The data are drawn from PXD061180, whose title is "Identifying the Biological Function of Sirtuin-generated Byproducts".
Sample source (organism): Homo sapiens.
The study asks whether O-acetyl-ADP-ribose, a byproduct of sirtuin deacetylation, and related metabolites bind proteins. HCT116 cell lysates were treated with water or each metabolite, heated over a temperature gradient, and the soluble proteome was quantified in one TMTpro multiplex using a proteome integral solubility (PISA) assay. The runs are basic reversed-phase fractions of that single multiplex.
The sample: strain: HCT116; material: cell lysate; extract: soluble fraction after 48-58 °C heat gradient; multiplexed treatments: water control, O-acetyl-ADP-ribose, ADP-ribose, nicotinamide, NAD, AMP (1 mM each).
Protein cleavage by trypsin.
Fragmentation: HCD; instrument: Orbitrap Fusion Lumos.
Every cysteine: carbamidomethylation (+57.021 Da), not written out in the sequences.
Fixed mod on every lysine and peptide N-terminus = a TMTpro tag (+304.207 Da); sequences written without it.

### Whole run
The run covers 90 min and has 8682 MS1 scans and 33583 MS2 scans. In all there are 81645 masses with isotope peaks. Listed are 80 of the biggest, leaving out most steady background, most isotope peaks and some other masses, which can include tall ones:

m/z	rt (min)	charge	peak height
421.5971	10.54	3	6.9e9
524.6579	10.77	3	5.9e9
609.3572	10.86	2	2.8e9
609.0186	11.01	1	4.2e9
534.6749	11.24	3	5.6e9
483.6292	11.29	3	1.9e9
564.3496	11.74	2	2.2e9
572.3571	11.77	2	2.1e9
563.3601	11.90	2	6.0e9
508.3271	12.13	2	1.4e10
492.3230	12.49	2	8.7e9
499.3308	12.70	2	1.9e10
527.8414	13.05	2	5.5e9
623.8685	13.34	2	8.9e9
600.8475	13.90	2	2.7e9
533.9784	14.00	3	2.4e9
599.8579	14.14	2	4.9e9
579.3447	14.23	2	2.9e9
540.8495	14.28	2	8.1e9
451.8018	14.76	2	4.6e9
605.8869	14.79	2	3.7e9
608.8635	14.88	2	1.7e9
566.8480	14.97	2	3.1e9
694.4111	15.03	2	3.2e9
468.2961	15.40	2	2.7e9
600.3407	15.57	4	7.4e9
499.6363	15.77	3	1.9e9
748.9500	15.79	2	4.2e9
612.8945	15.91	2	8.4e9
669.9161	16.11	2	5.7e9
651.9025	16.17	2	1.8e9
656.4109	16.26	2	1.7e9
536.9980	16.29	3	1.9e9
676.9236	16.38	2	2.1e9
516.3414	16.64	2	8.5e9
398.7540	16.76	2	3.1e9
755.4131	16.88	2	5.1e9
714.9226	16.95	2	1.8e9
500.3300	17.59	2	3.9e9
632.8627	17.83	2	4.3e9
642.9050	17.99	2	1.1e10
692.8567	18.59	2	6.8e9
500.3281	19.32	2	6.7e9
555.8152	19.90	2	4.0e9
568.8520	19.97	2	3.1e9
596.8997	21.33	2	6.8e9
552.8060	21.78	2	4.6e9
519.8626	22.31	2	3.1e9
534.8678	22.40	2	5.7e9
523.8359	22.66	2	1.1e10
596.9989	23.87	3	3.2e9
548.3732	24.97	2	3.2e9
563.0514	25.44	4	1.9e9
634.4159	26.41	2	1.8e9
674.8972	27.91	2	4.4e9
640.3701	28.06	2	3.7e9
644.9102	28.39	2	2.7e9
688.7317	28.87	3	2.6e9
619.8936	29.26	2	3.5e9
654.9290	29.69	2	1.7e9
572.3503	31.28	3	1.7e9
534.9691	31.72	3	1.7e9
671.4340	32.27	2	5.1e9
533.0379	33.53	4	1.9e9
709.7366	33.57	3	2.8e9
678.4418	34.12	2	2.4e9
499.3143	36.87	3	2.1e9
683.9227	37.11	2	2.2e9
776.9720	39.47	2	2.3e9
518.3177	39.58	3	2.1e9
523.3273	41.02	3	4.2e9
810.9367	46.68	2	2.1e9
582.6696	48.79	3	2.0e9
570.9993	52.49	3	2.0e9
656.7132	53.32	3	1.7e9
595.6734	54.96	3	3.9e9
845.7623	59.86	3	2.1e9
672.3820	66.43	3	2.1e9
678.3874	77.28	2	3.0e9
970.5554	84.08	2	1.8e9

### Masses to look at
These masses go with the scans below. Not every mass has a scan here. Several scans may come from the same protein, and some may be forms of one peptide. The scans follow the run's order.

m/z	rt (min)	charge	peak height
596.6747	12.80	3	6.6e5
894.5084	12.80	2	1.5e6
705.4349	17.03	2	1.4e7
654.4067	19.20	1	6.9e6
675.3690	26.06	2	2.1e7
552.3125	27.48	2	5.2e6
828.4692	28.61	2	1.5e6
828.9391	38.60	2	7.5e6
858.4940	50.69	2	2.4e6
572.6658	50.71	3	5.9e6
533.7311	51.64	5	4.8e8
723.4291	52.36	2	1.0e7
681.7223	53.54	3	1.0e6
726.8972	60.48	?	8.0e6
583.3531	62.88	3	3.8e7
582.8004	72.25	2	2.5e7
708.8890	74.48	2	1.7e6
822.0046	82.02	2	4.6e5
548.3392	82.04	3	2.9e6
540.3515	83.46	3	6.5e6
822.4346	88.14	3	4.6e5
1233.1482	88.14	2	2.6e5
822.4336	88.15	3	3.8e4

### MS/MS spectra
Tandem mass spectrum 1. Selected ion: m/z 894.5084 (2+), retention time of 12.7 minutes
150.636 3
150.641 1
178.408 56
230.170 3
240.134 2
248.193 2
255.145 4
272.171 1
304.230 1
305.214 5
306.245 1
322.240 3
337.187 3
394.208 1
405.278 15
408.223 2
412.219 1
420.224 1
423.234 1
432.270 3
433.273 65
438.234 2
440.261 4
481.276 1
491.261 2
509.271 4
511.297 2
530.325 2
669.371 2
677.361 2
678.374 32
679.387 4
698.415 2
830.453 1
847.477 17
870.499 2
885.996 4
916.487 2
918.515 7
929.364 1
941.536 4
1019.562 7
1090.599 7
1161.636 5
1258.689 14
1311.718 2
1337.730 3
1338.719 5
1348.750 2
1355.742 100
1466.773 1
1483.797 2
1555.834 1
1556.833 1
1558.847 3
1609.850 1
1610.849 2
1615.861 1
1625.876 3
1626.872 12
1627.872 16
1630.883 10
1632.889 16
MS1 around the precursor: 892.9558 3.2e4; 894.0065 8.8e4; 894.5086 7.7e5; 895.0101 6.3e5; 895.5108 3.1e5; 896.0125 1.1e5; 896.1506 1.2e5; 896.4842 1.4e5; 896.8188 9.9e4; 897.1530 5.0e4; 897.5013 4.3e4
Fragment assignments:
int(PAA): 240.134
y_2-NH3: 255.145
y_2: 272.171
cleaved tag: 305.214
int(PPAA): 337.187
a_1: 405.278
int(PAPAA): 408.223
int(PAATA): 412.219
y_4-NH3: 423.234
b_1: 433.273
int(PPAAT): 438.234
y_4: 440.261
int(PPAATA): 509.271
y_5: 511.297
b_2: 530.325
y_15-H2O^2: 669.371
y_15^2: 678.374
y_7: 679.387
b_4: 698.415
y_9-NH3: 830.453
y_9: 847.477
b_6: 870.499
parent-NH3^2: 885.996
y_10: 918.515
b_7: 941.536
y_11: 1019.562
y_12: 1090.599
y_13: 1161.636
y_14: 1258.689
y_15-H2O: 1337.730
y_15-NH3: 1338.719
b_12: 1348.750
y_15: 1355.742
Peptide call: QPPAATAPAPAAPAPR
Match probability: 99%
Source protein: Mastermind-like protein 1 (MAML1, Q92585)

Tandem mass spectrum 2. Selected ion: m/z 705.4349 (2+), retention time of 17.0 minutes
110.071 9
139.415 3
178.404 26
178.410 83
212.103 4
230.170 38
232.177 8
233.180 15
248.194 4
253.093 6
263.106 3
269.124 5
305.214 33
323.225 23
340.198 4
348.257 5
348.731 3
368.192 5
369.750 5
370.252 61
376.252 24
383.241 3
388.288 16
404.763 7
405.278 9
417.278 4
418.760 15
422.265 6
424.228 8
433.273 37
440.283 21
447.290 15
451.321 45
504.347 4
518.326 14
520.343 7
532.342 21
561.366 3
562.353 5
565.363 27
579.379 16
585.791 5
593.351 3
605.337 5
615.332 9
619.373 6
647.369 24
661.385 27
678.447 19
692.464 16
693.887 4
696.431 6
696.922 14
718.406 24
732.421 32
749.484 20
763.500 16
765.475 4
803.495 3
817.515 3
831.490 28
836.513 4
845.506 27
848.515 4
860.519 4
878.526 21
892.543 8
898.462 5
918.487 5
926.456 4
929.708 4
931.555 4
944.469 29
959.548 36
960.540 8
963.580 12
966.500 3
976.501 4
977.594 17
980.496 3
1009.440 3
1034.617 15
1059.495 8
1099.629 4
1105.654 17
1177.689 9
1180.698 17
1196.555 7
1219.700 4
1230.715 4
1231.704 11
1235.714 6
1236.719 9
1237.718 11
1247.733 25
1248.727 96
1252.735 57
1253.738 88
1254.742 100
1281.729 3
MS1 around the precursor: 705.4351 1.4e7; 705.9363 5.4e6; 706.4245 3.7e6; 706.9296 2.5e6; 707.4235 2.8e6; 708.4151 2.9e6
Fragment assignments:
cleaved tag: 305.214
a_1: 405.278
b_1: 433.273
y_1: 451.321
a_2: 504.347
b_2: 532.342
y_2: 565.363
b_3: 661.385
y_3: 678.447
parent-H2O^2: 696.431
parent-NH3^2: 696.922
b_4: 732.421
y_4: 749.484
a_5: 817.515
b_5: 845.506
y_5-H2O: 860.519
y_5: 878.526
a_6: 931.555
b_6: 959.548
y_6: 977.594
Peptide call: QVEALNK
Match probability: 95%
Source protein: Phosphatidylinositol 4,5-bisphosphate 3-kinase catalytic subunit beta isoform (PIK3CB, P42338)

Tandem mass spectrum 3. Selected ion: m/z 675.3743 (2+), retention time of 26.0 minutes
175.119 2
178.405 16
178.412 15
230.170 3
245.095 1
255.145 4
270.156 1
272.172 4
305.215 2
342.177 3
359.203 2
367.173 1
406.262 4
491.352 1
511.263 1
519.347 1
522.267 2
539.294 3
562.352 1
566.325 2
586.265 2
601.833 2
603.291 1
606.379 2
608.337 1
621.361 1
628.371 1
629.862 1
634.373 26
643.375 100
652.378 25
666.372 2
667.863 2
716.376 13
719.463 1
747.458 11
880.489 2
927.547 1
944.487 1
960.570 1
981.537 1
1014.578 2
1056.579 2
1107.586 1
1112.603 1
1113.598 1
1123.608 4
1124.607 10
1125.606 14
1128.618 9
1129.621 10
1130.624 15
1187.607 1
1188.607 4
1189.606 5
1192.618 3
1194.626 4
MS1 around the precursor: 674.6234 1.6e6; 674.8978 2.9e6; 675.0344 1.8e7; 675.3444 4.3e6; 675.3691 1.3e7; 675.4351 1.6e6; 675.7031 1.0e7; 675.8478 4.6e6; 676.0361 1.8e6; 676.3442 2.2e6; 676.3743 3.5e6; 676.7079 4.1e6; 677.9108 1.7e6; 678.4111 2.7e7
Fragment assignments:
y_1: 175.119
y_2-NH3: 255.145
y_2: 272.172
cleaved tag: 305.215
y_3-NH3: 342.177
y_3: 359.203
b_1: 406.262
a_2: 491.352
b_2: 519.347
y_5-CH4SO: 539.294
y_5-NH3: 586.265
y_5: 603.291
a_3: 606.379
b_3: 634.373
parent-CH4SO^2: 643.375
y_6-CH4SO: 652.378
parent-H2O^2: 666.372
y_6: 716.376
a_4: 719.463
b_4: 747.458
y_8-CH4SO: 880.489
b_6-CH4SO: 927.547
y_8: 944.487
b_7-CH4SO: 1014.578
Peptide call: TIDLPM[Oxidation]SPR
Match probability: 95%
Source protein: Signal transducer and activator of transcription 3 (STAT3, P40763)

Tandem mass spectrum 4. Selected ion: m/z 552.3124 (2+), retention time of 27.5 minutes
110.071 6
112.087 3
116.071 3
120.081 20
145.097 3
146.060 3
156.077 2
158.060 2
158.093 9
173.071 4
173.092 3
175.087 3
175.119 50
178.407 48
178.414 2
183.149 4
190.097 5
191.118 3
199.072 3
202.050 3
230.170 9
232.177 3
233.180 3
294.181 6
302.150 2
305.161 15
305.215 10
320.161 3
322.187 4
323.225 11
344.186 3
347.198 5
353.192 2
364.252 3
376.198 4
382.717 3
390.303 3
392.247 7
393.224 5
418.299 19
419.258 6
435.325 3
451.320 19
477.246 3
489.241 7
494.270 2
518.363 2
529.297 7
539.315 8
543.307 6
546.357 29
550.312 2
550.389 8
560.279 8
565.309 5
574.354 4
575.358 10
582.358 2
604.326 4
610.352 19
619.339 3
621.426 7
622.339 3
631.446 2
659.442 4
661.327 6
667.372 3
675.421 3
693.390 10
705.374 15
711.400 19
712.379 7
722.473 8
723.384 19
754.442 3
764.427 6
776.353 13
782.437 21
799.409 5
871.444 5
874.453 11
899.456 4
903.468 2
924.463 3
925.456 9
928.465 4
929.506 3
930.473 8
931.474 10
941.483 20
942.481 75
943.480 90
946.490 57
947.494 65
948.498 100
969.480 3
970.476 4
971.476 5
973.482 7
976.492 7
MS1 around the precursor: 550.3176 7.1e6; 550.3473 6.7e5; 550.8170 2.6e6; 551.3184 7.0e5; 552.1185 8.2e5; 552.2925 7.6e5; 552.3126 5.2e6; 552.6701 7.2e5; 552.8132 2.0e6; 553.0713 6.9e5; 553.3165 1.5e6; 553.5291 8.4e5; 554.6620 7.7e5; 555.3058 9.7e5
Fragment assignments:
imm R-NH3: 112.087
imm F: 120.081
y_1-NH3: 158.093
y_1: 175.119
int(FAT-H2O): 302.150
y_2-NH3: 305.161
cleaved tag: 305.215
int(FAT): 320.161
y_2: 322.187
a_1: 364.252
y_3-NH3: 376.198
b_1: 392.247
y_3: 393.224
y_4-NH3: 477.246
y_4: 494.270
b_2: 539.315
parent-H2O^2: 543.307
y_5: 565.309
a_3: 582.358
b_3: 610.352
b_4-H2O: 693.390
b_4: 711.400
y_6: 712.379
a_5: 754.442
b_5-H2O: 764.427
b_5: 782.437
b_6: 929.506
Peptide call: SFATAFR
Match probability: 99%
Source protein: Rab GTPase-activating protein 1 (RABGAP1, Q9Y3P9)

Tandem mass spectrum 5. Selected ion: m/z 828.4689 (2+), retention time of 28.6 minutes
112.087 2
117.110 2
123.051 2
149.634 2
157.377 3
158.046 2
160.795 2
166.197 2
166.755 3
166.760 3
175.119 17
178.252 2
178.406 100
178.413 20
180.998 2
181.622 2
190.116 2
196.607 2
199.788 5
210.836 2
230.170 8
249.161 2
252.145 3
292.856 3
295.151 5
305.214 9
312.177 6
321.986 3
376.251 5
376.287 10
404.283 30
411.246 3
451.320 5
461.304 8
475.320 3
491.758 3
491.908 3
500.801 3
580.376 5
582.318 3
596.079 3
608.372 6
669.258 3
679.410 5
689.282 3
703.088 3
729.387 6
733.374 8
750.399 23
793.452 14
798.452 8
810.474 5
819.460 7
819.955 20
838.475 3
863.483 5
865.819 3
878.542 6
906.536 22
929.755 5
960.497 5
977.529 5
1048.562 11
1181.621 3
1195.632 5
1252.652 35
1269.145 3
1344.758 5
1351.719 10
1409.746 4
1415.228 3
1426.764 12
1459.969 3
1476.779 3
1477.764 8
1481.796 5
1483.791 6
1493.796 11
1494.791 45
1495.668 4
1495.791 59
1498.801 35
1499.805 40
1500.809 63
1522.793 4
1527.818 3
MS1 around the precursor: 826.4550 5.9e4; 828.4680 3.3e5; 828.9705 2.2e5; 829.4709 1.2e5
Fragment assignments:
imm R-NH3: 112.087
y_1: 175.119
y_2-NH3: 295.151
cleaved tag: 305.214
y_2: 312.177
a_1: 376.287
b_1: 404.283
y_3: 411.246
b_2: 461.304
a_3: 580.376
b_3: 608.372
b_4: 679.410
y_6-NH3: 733.374
y_6: 750.399
b_5: 793.452
parent-H2O^2: 819.460
parent-NH3^2: 819.955
y_7: 863.483
a_6: 878.542
b_6: 906.536
y_8-NH3: 960.497
y_8: 977.529
y_9: 1048.562
y_10: 1195.632
y_11: 1252.652
b_10: 1344.758
Peptide call: VGFANLPNQVHR
Match probability: 99%
Source protein: Septin-2 (SEPTIN2, Q15019)

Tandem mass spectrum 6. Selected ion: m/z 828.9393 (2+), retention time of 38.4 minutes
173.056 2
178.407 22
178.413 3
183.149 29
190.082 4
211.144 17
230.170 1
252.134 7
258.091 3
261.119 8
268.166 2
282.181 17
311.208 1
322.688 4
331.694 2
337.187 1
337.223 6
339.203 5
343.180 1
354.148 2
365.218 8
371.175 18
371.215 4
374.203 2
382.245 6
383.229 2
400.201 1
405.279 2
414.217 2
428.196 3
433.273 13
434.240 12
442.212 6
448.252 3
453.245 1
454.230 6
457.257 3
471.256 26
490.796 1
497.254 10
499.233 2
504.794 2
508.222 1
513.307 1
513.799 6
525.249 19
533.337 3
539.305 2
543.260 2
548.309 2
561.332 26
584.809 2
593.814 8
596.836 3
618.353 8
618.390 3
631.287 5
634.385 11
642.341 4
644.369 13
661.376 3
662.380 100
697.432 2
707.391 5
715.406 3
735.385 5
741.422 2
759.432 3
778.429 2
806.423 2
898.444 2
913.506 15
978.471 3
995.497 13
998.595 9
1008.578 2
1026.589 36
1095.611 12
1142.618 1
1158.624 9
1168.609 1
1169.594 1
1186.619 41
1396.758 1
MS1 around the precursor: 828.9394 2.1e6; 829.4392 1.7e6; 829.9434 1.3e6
Fragment assignments:
y_2-NH3: 173.056
int(PL-CO): 183.149
y_2: 190.082
int(PL): 211.144
int(PPG): 252.134
int(CP): 258.091
y_3: 261.119
int(PGL): 268.166
int(PLA): 282.181
int(PLAG): 339.203
int(PPGL): 365.218
int(LCP): 371.175
y_4: 374.203
a_1: 405.279
int(PGLC): 428.196
b_1: 433.273
int(CPLA): 442.212
y_5-NH3: 454.230
y_5: 471.256
int(PPGLC): 525.249
a_2: 533.337
b_2: 561.332
y_6: 631.287
a_3: 634.385
b_3-H2O: 644.369
b_3: 662.380
b_4-H2O: 741.422
b_4: 759.432
y_9: 898.444
b_6: 913.506
y_10-NH3: 978.471
y_10: 995.497
a_7: 998.595
b_7-H2O: 1008.578
b_7: 1026.589
a_8: 1158.624
b_8-H2O: 1168.609
b_8-NH3: 1169.594
b_8: 1186.619
b_10: 1396.758
Peptide call: QQTPPGLCPLAGN
Match probability: 99%
Source protein: Oligoribonuclease, mitochondrial (REXO2, Q9Y3B8)

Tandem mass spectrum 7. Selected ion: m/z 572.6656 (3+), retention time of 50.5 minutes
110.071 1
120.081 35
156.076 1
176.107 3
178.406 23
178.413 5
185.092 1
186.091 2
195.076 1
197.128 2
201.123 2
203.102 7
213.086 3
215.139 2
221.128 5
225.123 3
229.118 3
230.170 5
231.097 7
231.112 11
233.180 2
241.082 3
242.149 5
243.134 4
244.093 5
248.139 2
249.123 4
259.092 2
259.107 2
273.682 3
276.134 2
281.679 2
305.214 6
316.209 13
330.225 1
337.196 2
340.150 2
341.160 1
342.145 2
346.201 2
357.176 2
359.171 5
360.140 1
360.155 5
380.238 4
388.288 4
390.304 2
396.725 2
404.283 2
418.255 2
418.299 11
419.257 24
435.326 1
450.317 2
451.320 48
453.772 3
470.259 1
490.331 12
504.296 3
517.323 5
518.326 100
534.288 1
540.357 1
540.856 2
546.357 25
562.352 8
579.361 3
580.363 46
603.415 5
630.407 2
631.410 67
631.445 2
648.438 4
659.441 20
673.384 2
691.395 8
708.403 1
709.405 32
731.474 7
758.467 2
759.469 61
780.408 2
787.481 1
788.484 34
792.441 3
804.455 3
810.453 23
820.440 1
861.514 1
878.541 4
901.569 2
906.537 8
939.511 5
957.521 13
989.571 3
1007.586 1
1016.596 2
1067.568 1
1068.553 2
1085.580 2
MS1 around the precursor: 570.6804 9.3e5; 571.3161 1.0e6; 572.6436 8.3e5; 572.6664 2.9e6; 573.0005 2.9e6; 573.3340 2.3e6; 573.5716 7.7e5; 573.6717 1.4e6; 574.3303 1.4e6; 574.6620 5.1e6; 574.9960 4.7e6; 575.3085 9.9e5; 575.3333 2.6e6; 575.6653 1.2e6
Fragment assignments:
imm F: 120.081
int(TE-CO): 203.102
int(TE-H2O): 213.086
int(FT-CO): 221.128
int(TE): 231.097
int(FT-H2O): 231.112
int(EE-H2O): 241.082
int(LQ): 242.149
int(QF-CO): 248.139
int(FT): 249.123
int(EE): 259.092
int(QF): 276.134
y_2-H2O^2: 281.679
cleaved tag: 305.214
y_3-H2O^2: 346.201
int(TEE): 360.140
y_4-H2O^2: 396.725
b_1: 419.257
y_1: 451.320
y_5-H2O^2: 470.259
a_2: 490.331
b_2: 518.326
y_6-H2O^2: 534.288
y_2-H2O: 562.352
y_2: 580.363
a_3: 603.415
b_3: 631.410
y_3-H2O: 691.395
y_3: 709.405
a_4: 731.474
b_4: 759.469
y_4-H2O: 792.441
y_4: 810.453
a_5: 878.541
b_5: 906.537
y_5-H2O: 939.511
y_5: 957.521
b_6-H2O: 989.571
b_6: 1007.586
y_6-H2O: 1067.568
y_6-NH3: 1068.553
y_6: 1085.580
Peptide call: NVLQFTEEK
Match probability: 99%
Source protein: Chromosome alignment-maintaining phosphoprotein 1 (CHAMP1, Q96JM3)

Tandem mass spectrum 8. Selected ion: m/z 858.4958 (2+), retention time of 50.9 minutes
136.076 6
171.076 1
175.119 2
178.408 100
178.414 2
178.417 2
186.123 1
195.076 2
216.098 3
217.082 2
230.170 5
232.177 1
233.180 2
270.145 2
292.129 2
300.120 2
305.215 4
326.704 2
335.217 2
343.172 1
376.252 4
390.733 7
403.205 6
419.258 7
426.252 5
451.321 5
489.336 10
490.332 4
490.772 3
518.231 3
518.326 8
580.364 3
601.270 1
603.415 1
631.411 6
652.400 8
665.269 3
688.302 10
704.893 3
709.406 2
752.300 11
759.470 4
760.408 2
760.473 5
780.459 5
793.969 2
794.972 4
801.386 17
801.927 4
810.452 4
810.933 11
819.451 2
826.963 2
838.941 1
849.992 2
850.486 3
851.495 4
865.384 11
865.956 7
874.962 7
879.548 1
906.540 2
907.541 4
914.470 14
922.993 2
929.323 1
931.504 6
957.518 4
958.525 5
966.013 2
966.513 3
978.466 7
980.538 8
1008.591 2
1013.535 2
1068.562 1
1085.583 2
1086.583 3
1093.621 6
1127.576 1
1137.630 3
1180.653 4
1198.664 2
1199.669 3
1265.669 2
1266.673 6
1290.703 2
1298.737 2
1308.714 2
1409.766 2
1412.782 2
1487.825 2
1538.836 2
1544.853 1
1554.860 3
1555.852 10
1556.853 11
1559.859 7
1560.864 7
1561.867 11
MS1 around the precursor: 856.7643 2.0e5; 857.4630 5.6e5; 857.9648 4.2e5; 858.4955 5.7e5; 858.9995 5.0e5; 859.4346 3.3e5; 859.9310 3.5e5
The same neutral mass as scan 7, in a different charge state and at about the same time. Shared peaks include that scan's b_4, b_5, y_1, y_2, y_3, y_4, y_5 and y_6.
Fragment assignments:
cleaved tag: 305.215
b_1: 419.258
y_1: 451.321
a_2: 490.332
b_2: 518.326
y_2: 580.364
a_3: 603.415
b_3: 631.411
y_3: 709.406
b_4: 759.470
y_4: 810.452
b_5: 906.540
y_5: 957.518
y_5 M+1: 958.525
y_6-NH3: 1068.562
y_6: 1085.583
y_7-H2O: 1180.653
y_7: 1198.664
b_8: 1265.669
Peptide call: NVLQFTEEK
Match probability: 90%
Source protein: Chromosome alignment-maintaining phosphoprotein 1 (CHAMP1, Q96JM3)

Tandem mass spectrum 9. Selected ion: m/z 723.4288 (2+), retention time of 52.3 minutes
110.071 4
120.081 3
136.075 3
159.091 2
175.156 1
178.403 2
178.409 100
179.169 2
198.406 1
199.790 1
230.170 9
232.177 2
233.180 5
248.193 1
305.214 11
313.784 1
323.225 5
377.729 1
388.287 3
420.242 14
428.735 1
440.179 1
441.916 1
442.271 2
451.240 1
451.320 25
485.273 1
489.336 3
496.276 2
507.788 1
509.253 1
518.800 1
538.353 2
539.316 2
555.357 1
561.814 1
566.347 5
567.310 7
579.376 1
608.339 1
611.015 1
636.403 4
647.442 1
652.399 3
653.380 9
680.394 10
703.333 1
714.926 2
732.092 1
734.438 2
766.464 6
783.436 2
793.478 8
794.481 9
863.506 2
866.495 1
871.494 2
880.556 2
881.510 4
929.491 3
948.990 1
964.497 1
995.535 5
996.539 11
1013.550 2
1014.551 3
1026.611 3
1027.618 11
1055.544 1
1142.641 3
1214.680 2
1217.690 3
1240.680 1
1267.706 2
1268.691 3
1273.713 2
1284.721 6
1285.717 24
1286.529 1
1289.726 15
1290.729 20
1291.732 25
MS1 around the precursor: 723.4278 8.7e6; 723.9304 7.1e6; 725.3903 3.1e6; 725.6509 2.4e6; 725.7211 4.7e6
Fragment assignments:
imm F: 120.081
cleaved tag: 305.214
b_1: 420.242
y_1: 451.320
a_2: 539.316
y_2: 566.347
b_2: 567.310
a_3: 652.399
y_3: 653.380
b_3: 680.394
y_4: 766.464
b_4: 793.478
b_6: 995.535
y_6: 1026.611
Peptide call: DFLLSDK
Match probability: 80%
Source protein: Adhesion G-protein coupled receptor G1 (ADGRG1, Q9Y653), if the peptide is right

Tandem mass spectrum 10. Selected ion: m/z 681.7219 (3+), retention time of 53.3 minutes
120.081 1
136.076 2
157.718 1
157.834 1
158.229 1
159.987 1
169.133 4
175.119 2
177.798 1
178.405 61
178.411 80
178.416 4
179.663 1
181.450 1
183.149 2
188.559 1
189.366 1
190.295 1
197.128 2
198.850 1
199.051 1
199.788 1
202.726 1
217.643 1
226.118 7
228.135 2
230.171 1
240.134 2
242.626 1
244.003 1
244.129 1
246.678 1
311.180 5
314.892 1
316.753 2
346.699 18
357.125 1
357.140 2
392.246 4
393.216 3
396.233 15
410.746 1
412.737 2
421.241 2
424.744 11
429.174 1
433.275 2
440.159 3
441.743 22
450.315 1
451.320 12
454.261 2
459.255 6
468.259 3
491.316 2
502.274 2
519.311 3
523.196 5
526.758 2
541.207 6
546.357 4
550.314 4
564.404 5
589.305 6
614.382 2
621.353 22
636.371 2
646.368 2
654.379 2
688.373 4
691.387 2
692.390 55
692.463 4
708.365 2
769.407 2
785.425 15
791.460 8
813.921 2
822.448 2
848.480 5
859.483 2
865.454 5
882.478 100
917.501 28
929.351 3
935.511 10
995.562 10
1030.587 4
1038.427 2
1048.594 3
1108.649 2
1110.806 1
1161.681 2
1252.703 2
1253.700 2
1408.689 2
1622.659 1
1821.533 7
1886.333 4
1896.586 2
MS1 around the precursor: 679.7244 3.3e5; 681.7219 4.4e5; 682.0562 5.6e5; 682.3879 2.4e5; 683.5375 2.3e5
Fragment assignments:
int(PV-CO): 169.133
y_1: 175.119
int(PV): 197.128
int(VGS-H2O): 226.118
int(AVG): 228.135
int(VGS): 244.129
b_1: 392.246
y_7^2: 393.216
y_8^2: 441.743
y_4: 502.274
b_3: 550.314
y_5: 589.305
b_4: 621.353
y_6: 688.373
b_5: 692.390
y_7: 785.425
b_6: 791.460
b_7: 848.480
y_8-NH3: 865.454
y_8: 882.478
b_8-H2O: 917.501
b_8: 935.511
y_9: 995.562
b_9-H2O: 1030.587
b_9: 1048.594
y_10: 1108.649
b_10: 1161.681
y_12: 1252.703
y_12 M+1: 1253.700
Peptide call: SSAAAVGSLLPPVSAQQR
Match probability: 99%
Source protein: Mastermind-like protein 1 (MAML1, Q92585)

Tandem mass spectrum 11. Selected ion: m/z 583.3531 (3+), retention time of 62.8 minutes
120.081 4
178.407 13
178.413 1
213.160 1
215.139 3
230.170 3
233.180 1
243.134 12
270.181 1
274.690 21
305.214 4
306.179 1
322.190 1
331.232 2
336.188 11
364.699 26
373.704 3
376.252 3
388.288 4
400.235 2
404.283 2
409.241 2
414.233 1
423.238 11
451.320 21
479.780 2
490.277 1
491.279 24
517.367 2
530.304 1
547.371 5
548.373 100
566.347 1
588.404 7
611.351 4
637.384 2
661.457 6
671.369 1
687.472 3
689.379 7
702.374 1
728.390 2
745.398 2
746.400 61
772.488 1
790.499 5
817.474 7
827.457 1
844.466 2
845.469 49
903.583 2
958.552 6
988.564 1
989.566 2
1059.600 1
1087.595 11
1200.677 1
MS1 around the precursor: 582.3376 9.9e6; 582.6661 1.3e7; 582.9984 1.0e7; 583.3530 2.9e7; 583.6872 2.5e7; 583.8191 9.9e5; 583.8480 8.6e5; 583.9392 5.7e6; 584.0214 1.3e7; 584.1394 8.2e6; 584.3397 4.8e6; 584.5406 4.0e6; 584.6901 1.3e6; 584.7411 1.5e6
Fragment assignments:
int(VL): 213.160
int(LE-CO): 215.139
int(LE): 243.134
int(GVL): 270.181
y_2^2: 274.690
cleaved tag: 305.214
y_3^2: 331.232
b_1: 376.252
y_1: 451.320
b_2: 491.279
y_2: 548.373
y_3: 661.457
b_4-H2O: 671.369
b_4: 689.379
b_5-H2O: 728.390
b_5: 746.400
y_4-H2O: 772.488
y_4: 790.499
a_6: 817.474
b_6-H2O: 827.457
b_6: 845.469
y_5: 903.583
b_7: 958.552
a_8: 1059.600
b_8: 1087.595
b_9: 1200.677
Peptide call: ADPTGVLELPK
Match probability: 99%
Source protein: Transcription factor E2F4 (E2F4, Q16254)

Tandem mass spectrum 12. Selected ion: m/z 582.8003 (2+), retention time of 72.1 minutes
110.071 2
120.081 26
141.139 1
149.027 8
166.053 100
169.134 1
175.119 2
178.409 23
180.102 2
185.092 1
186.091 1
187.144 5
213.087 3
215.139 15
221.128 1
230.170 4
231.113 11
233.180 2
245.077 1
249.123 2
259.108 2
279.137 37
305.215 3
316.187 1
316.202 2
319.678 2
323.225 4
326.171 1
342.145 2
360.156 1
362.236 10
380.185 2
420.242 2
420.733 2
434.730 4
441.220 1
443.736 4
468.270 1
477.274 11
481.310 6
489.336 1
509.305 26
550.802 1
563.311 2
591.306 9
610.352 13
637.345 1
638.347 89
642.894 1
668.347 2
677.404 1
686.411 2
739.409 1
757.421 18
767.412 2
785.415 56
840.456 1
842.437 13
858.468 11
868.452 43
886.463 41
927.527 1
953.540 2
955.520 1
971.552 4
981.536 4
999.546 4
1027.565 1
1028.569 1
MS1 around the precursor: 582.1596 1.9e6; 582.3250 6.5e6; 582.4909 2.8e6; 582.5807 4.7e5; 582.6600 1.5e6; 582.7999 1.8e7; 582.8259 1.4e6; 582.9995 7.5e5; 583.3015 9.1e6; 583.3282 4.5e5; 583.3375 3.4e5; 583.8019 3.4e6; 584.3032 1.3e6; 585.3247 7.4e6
Fragment assignments:
imm F: 120.081
y_1: 166.053
y_2-CH4SO: 215.139
int(FT-CO): 221.128
int(FT-H2O): 231.113
int(FT): 249.123
y_2: 279.137
cleaved tag: 305.215
y_3-CH4SO: 316.187
b_1: 362.236
y_3: 380.185
a_2: 481.310
b_2: 509.305
parent-CH4SO^2: 550.802
a_3: 610.352
b_3: 638.347
a_4: 757.421
b_4-H2O: 767.412
b_4: 785.415
a_5: 858.468
b_5-H2O: 868.452
b_5: 886.463
a_6: 971.552
b_6-H2O: 981.536
b_6: 999.546
Peptide call: GFEFTLM[Oxidation]
Match probability: 99%
Source protein: Septin-2 (SEPTIN2, Q15019) (or a close relative)

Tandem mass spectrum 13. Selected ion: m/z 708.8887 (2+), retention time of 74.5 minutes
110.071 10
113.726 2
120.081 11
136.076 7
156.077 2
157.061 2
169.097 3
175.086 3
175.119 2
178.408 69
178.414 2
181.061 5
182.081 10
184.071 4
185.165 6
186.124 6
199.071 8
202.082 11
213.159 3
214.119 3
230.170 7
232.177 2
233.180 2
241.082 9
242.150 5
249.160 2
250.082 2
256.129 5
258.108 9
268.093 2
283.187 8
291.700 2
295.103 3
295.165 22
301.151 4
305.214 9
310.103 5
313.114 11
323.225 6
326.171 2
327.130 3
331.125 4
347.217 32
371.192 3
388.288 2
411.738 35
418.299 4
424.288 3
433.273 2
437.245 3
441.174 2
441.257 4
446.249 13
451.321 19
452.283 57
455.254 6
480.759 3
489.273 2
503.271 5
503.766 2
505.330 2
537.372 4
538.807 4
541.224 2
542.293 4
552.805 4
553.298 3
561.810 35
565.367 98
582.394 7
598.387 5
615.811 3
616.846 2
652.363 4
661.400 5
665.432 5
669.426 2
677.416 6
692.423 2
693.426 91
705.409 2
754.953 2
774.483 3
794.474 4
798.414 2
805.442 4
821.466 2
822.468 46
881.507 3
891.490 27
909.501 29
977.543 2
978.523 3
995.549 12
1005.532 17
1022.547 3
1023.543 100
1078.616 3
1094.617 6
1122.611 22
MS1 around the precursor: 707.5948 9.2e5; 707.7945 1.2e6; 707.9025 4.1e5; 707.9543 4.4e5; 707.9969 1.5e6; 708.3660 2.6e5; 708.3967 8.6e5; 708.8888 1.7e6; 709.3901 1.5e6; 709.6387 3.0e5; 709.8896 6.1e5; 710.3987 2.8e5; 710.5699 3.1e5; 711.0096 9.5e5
Fragment assignments:
imm F: 120.081
imm Y: 136.076
y_1: 182.081
int(SN-H2O): 184.071
int(VL-CO): 185.165
int(NV-CO): 186.124
int(SN): 202.082
int(VL): 213.159
int(NV): 214.119
int(LQ): 242.150
int(QE): 258.108
y_2: 295.165
int(SNV): 301.151
cleaved tag: 305.214
int(ESN-H2O): 313.114
int(ESN): 331.125
int(LQE): 371.192
a_1: 424.288
b_1: 452.283
a_2: 537.372
b_2: 565.367
a_3: 665.432
b_3: 693.426
a_4: 794.474
b_4-NH3: 805.442
b_4: 822.468
a_5: 881.507
b_5-H2O: 891.490
b_5: 909.501
a_6: 995.549
b_6-H2O: 1005.532
b_6: 1023.543
a_7: 1094.617
b_7: 1122.611
Peptide call: FLQESNVLY
Match probability: 99%
Source protein: Signal transducer and activator of transcription 3 (STAT3, P40763)

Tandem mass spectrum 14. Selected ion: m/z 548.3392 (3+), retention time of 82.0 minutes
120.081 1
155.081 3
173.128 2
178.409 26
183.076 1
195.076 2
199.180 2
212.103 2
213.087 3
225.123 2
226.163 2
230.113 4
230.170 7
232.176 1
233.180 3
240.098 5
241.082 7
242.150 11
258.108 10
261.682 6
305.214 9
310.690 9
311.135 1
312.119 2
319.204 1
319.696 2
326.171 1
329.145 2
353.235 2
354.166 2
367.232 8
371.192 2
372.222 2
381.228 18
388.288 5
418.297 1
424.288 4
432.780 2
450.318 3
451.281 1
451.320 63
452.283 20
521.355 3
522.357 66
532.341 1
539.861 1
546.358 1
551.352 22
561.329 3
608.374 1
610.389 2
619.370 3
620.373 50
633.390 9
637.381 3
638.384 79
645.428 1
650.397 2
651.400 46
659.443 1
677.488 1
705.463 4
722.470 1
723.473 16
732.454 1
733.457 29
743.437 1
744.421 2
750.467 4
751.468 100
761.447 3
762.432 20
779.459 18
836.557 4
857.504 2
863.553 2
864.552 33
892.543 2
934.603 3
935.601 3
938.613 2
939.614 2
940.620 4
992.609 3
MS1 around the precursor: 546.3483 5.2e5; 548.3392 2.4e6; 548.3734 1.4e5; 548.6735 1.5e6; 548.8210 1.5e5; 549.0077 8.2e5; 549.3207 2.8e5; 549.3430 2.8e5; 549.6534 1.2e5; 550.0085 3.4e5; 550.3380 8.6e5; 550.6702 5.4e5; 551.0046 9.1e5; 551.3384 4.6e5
Fragment assignments:
imm F: 120.081
y_1^2: 226.163
int(QE-CO): 230.113
int(QE-H2O): 240.098
int(LQ): 242.150
int(QE): 258.108
y_2^2: 261.682
cleaved tag: 305.214
int(QEA-H2O): 311.135
int(QEA): 329.145
int(LQE): 371.192
y_4-H2O^2: 381.228
a_1: 424.288
y_1: 451.320
b_1: 452.283
y_2: 522.357
b_2: 551.352
a_3: 610.389
b_3-H2O: 620.373
y_3-H2O: 633.390
b_3: 638.384
y_3: 651.400
a_4: 723.473
b_4-H2O: 733.457
b_4: 751.468
y_4-H2O: 761.447
y_4-NH3: 762.432
y_4: 779.459
a_5: 836.557
b_5: 864.552
y_5: 892.543
b_6: 992.609
Peptide call: FVSLLQEAK
Match probability: 99%
Source protein: Transcription factor E2F4 (E2F4, Q16254) (or a close relative)

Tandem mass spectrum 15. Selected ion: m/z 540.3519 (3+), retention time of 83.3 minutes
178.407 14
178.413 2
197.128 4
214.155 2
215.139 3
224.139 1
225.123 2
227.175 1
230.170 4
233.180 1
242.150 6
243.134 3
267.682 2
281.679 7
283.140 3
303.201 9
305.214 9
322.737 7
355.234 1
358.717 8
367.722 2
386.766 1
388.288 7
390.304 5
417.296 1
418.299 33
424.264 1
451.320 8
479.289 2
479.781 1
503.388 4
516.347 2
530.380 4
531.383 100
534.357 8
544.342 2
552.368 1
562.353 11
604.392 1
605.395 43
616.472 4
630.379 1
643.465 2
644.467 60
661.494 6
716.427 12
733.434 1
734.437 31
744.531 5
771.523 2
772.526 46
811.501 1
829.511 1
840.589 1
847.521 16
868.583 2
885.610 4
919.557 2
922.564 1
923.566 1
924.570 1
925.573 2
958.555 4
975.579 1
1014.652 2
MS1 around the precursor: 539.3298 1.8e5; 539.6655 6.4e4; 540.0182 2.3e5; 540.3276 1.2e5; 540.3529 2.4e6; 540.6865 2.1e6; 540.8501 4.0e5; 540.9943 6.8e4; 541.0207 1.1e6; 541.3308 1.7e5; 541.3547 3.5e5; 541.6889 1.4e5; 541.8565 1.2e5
Fragment assignments:
int(LQ-CO): 214.155
int(LE-CO): 215.139
int(LE-H2O): 225.123
int(LL): 227.175
int(LQ): 242.150
int(LE): 243.134
y_2^2: 267.682
y_3^2: 303.201
cleaved tag: 305.214
int(LLQ): 355.234
y_4-H2O^2: 358.717
y_4^2: 367.722
a_1: 390.304
b_1: 418.299
y_5^2: 424.264
y_1: 451.320
y_6-H2O^2: 479.289
y_6-NH3^2: 479.781
a_2: 503.388
y_2-H2O: 516.347
b_2: 531.383
y_2: 534.357
y_3: 605.395
a_3: 616.472
b_3: 644.467
y_4-H2O: 716.427
y_4: 734.437
a_4: 744.531
b_4: 772.526
y_5-H2O: 829.511
y_5: 847.521
b_5-NH3: 868.583
b_5: 885.610
y_6-NH3: 958.555
y_6: 975.579
b_6: 1014.652
Peptide call: LLLQLEAT[Dehydrated]K
Match probability: 90%
Source protein: Dynactin subunit 2 (DCTN2, Q13561)

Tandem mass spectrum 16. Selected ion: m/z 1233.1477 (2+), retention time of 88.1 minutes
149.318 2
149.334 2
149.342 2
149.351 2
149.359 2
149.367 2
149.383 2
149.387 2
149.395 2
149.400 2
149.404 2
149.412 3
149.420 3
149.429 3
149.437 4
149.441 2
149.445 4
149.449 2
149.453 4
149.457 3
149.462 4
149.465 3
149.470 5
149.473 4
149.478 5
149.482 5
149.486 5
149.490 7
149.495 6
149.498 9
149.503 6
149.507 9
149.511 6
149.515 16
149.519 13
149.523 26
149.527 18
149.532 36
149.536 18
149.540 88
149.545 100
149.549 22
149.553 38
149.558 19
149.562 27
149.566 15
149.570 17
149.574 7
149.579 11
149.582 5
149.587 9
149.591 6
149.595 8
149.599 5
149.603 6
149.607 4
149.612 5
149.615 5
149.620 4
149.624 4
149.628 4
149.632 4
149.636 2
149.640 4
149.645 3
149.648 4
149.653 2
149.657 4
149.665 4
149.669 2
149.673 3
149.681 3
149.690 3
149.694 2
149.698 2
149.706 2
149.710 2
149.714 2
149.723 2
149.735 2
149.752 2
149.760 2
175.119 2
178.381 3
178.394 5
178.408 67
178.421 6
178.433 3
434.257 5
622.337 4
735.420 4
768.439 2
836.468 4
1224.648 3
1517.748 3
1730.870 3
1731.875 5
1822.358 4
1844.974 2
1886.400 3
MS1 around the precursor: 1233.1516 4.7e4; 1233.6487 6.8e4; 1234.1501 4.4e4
Fragment assignments:
y_1: 175.119
b_1: 434.257
b_3: 622.337
b_4: 735.420
y_6: 768.439
b_5: 836.468
y_14: 1730.870
y_14 M+1: 1731.875
Peptide call: ESTITLQQAEYEFLSFVR
Match probability: 90%
Source protein: Oligoribonuclease, mitochondrial (REXO2, Q9Y3B8)

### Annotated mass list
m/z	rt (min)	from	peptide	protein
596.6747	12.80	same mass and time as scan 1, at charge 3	QPPAATAPAPAAPAPR	MAML1
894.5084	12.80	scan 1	QPPAATAPAPAAPAPR	MAML1
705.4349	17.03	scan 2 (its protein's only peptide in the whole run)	QVEALNK	PIK3CB (rests on one peptide)
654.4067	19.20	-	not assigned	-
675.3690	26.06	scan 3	TIDLPM[Oxidation]SPR	STAT3
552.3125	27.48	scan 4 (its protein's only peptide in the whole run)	SFATAFR	RABGAP1 (rests on one peptide)
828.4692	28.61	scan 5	VGFANLPNQVHR	SEPTIN2
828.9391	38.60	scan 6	QQTPPGLCPLAGN	REXO2
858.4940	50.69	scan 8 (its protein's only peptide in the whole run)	NVLQFTEEK	CHAMP1 (rests on one peptide)
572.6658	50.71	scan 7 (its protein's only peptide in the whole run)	NVLQFTEEK	CHAMP1 (rests on one peptide)
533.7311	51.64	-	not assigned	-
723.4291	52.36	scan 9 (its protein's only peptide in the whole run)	DFLLSDK (uncertain)	ADGRG1, if the peptide is right (rests on one peptide)
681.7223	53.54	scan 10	SSAAAVGSLLPPVSAQQR	MAML1
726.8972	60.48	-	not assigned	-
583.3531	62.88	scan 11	ADPTGVLELPK	E2F4
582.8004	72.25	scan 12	GFEFTLM[Oxidation]	SEPTIN2 (or a close relative)
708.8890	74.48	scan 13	FLQESNVLY	STAT3
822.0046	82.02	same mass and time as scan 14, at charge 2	FVSLLQEAK	E2F4 (or a close relative)
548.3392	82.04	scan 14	FVSLLQEAK	E2F4 (or a close relative)
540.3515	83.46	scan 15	LLLQLEAT[Dehydrated]K	DCTN2
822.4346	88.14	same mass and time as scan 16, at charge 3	ESTITLQQAEYEFLSFVR	REXO2
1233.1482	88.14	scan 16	ESTITLQQAEYEFLSFVR	REXO2
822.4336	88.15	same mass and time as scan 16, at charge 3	ESTITLQQAEYEFLSFVR	REXO2

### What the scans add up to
- Scans 1 and 10: 2 peptides of Mastermind-like protein 1 (MAML1, Q92585). These scans cover residues 76-91 and 894-911 of its 1016 residues.
- Scans 3 and 13: 2 peptides of Signal transducer and activator of transcription 3 (STAT3, P40763). These scans cover residues 71-79 and 721-729 of its 770 residues.
- Scans 5 and 12: 2 peptides of Septin-2 (SEPTIN2, Q15019). These scans cover residues 18-29 and 35-41 of its 361 residues. 1 of the peptides could also come from a close relative.
- Scans 6 and 16: 2 peptides of Oligoribonuclease, mitochondrial (REXO2, Q9Y3B8). These scans cover residues 112-142 of its 237 residues.
- Scans 11 and 14: 2 peptides of Transcription factor E2F4 (E2F4, Q16254). These scans cover residues 29-37 and 340-350 of its 413 residues. 1 of the peptides could also come from a close relative.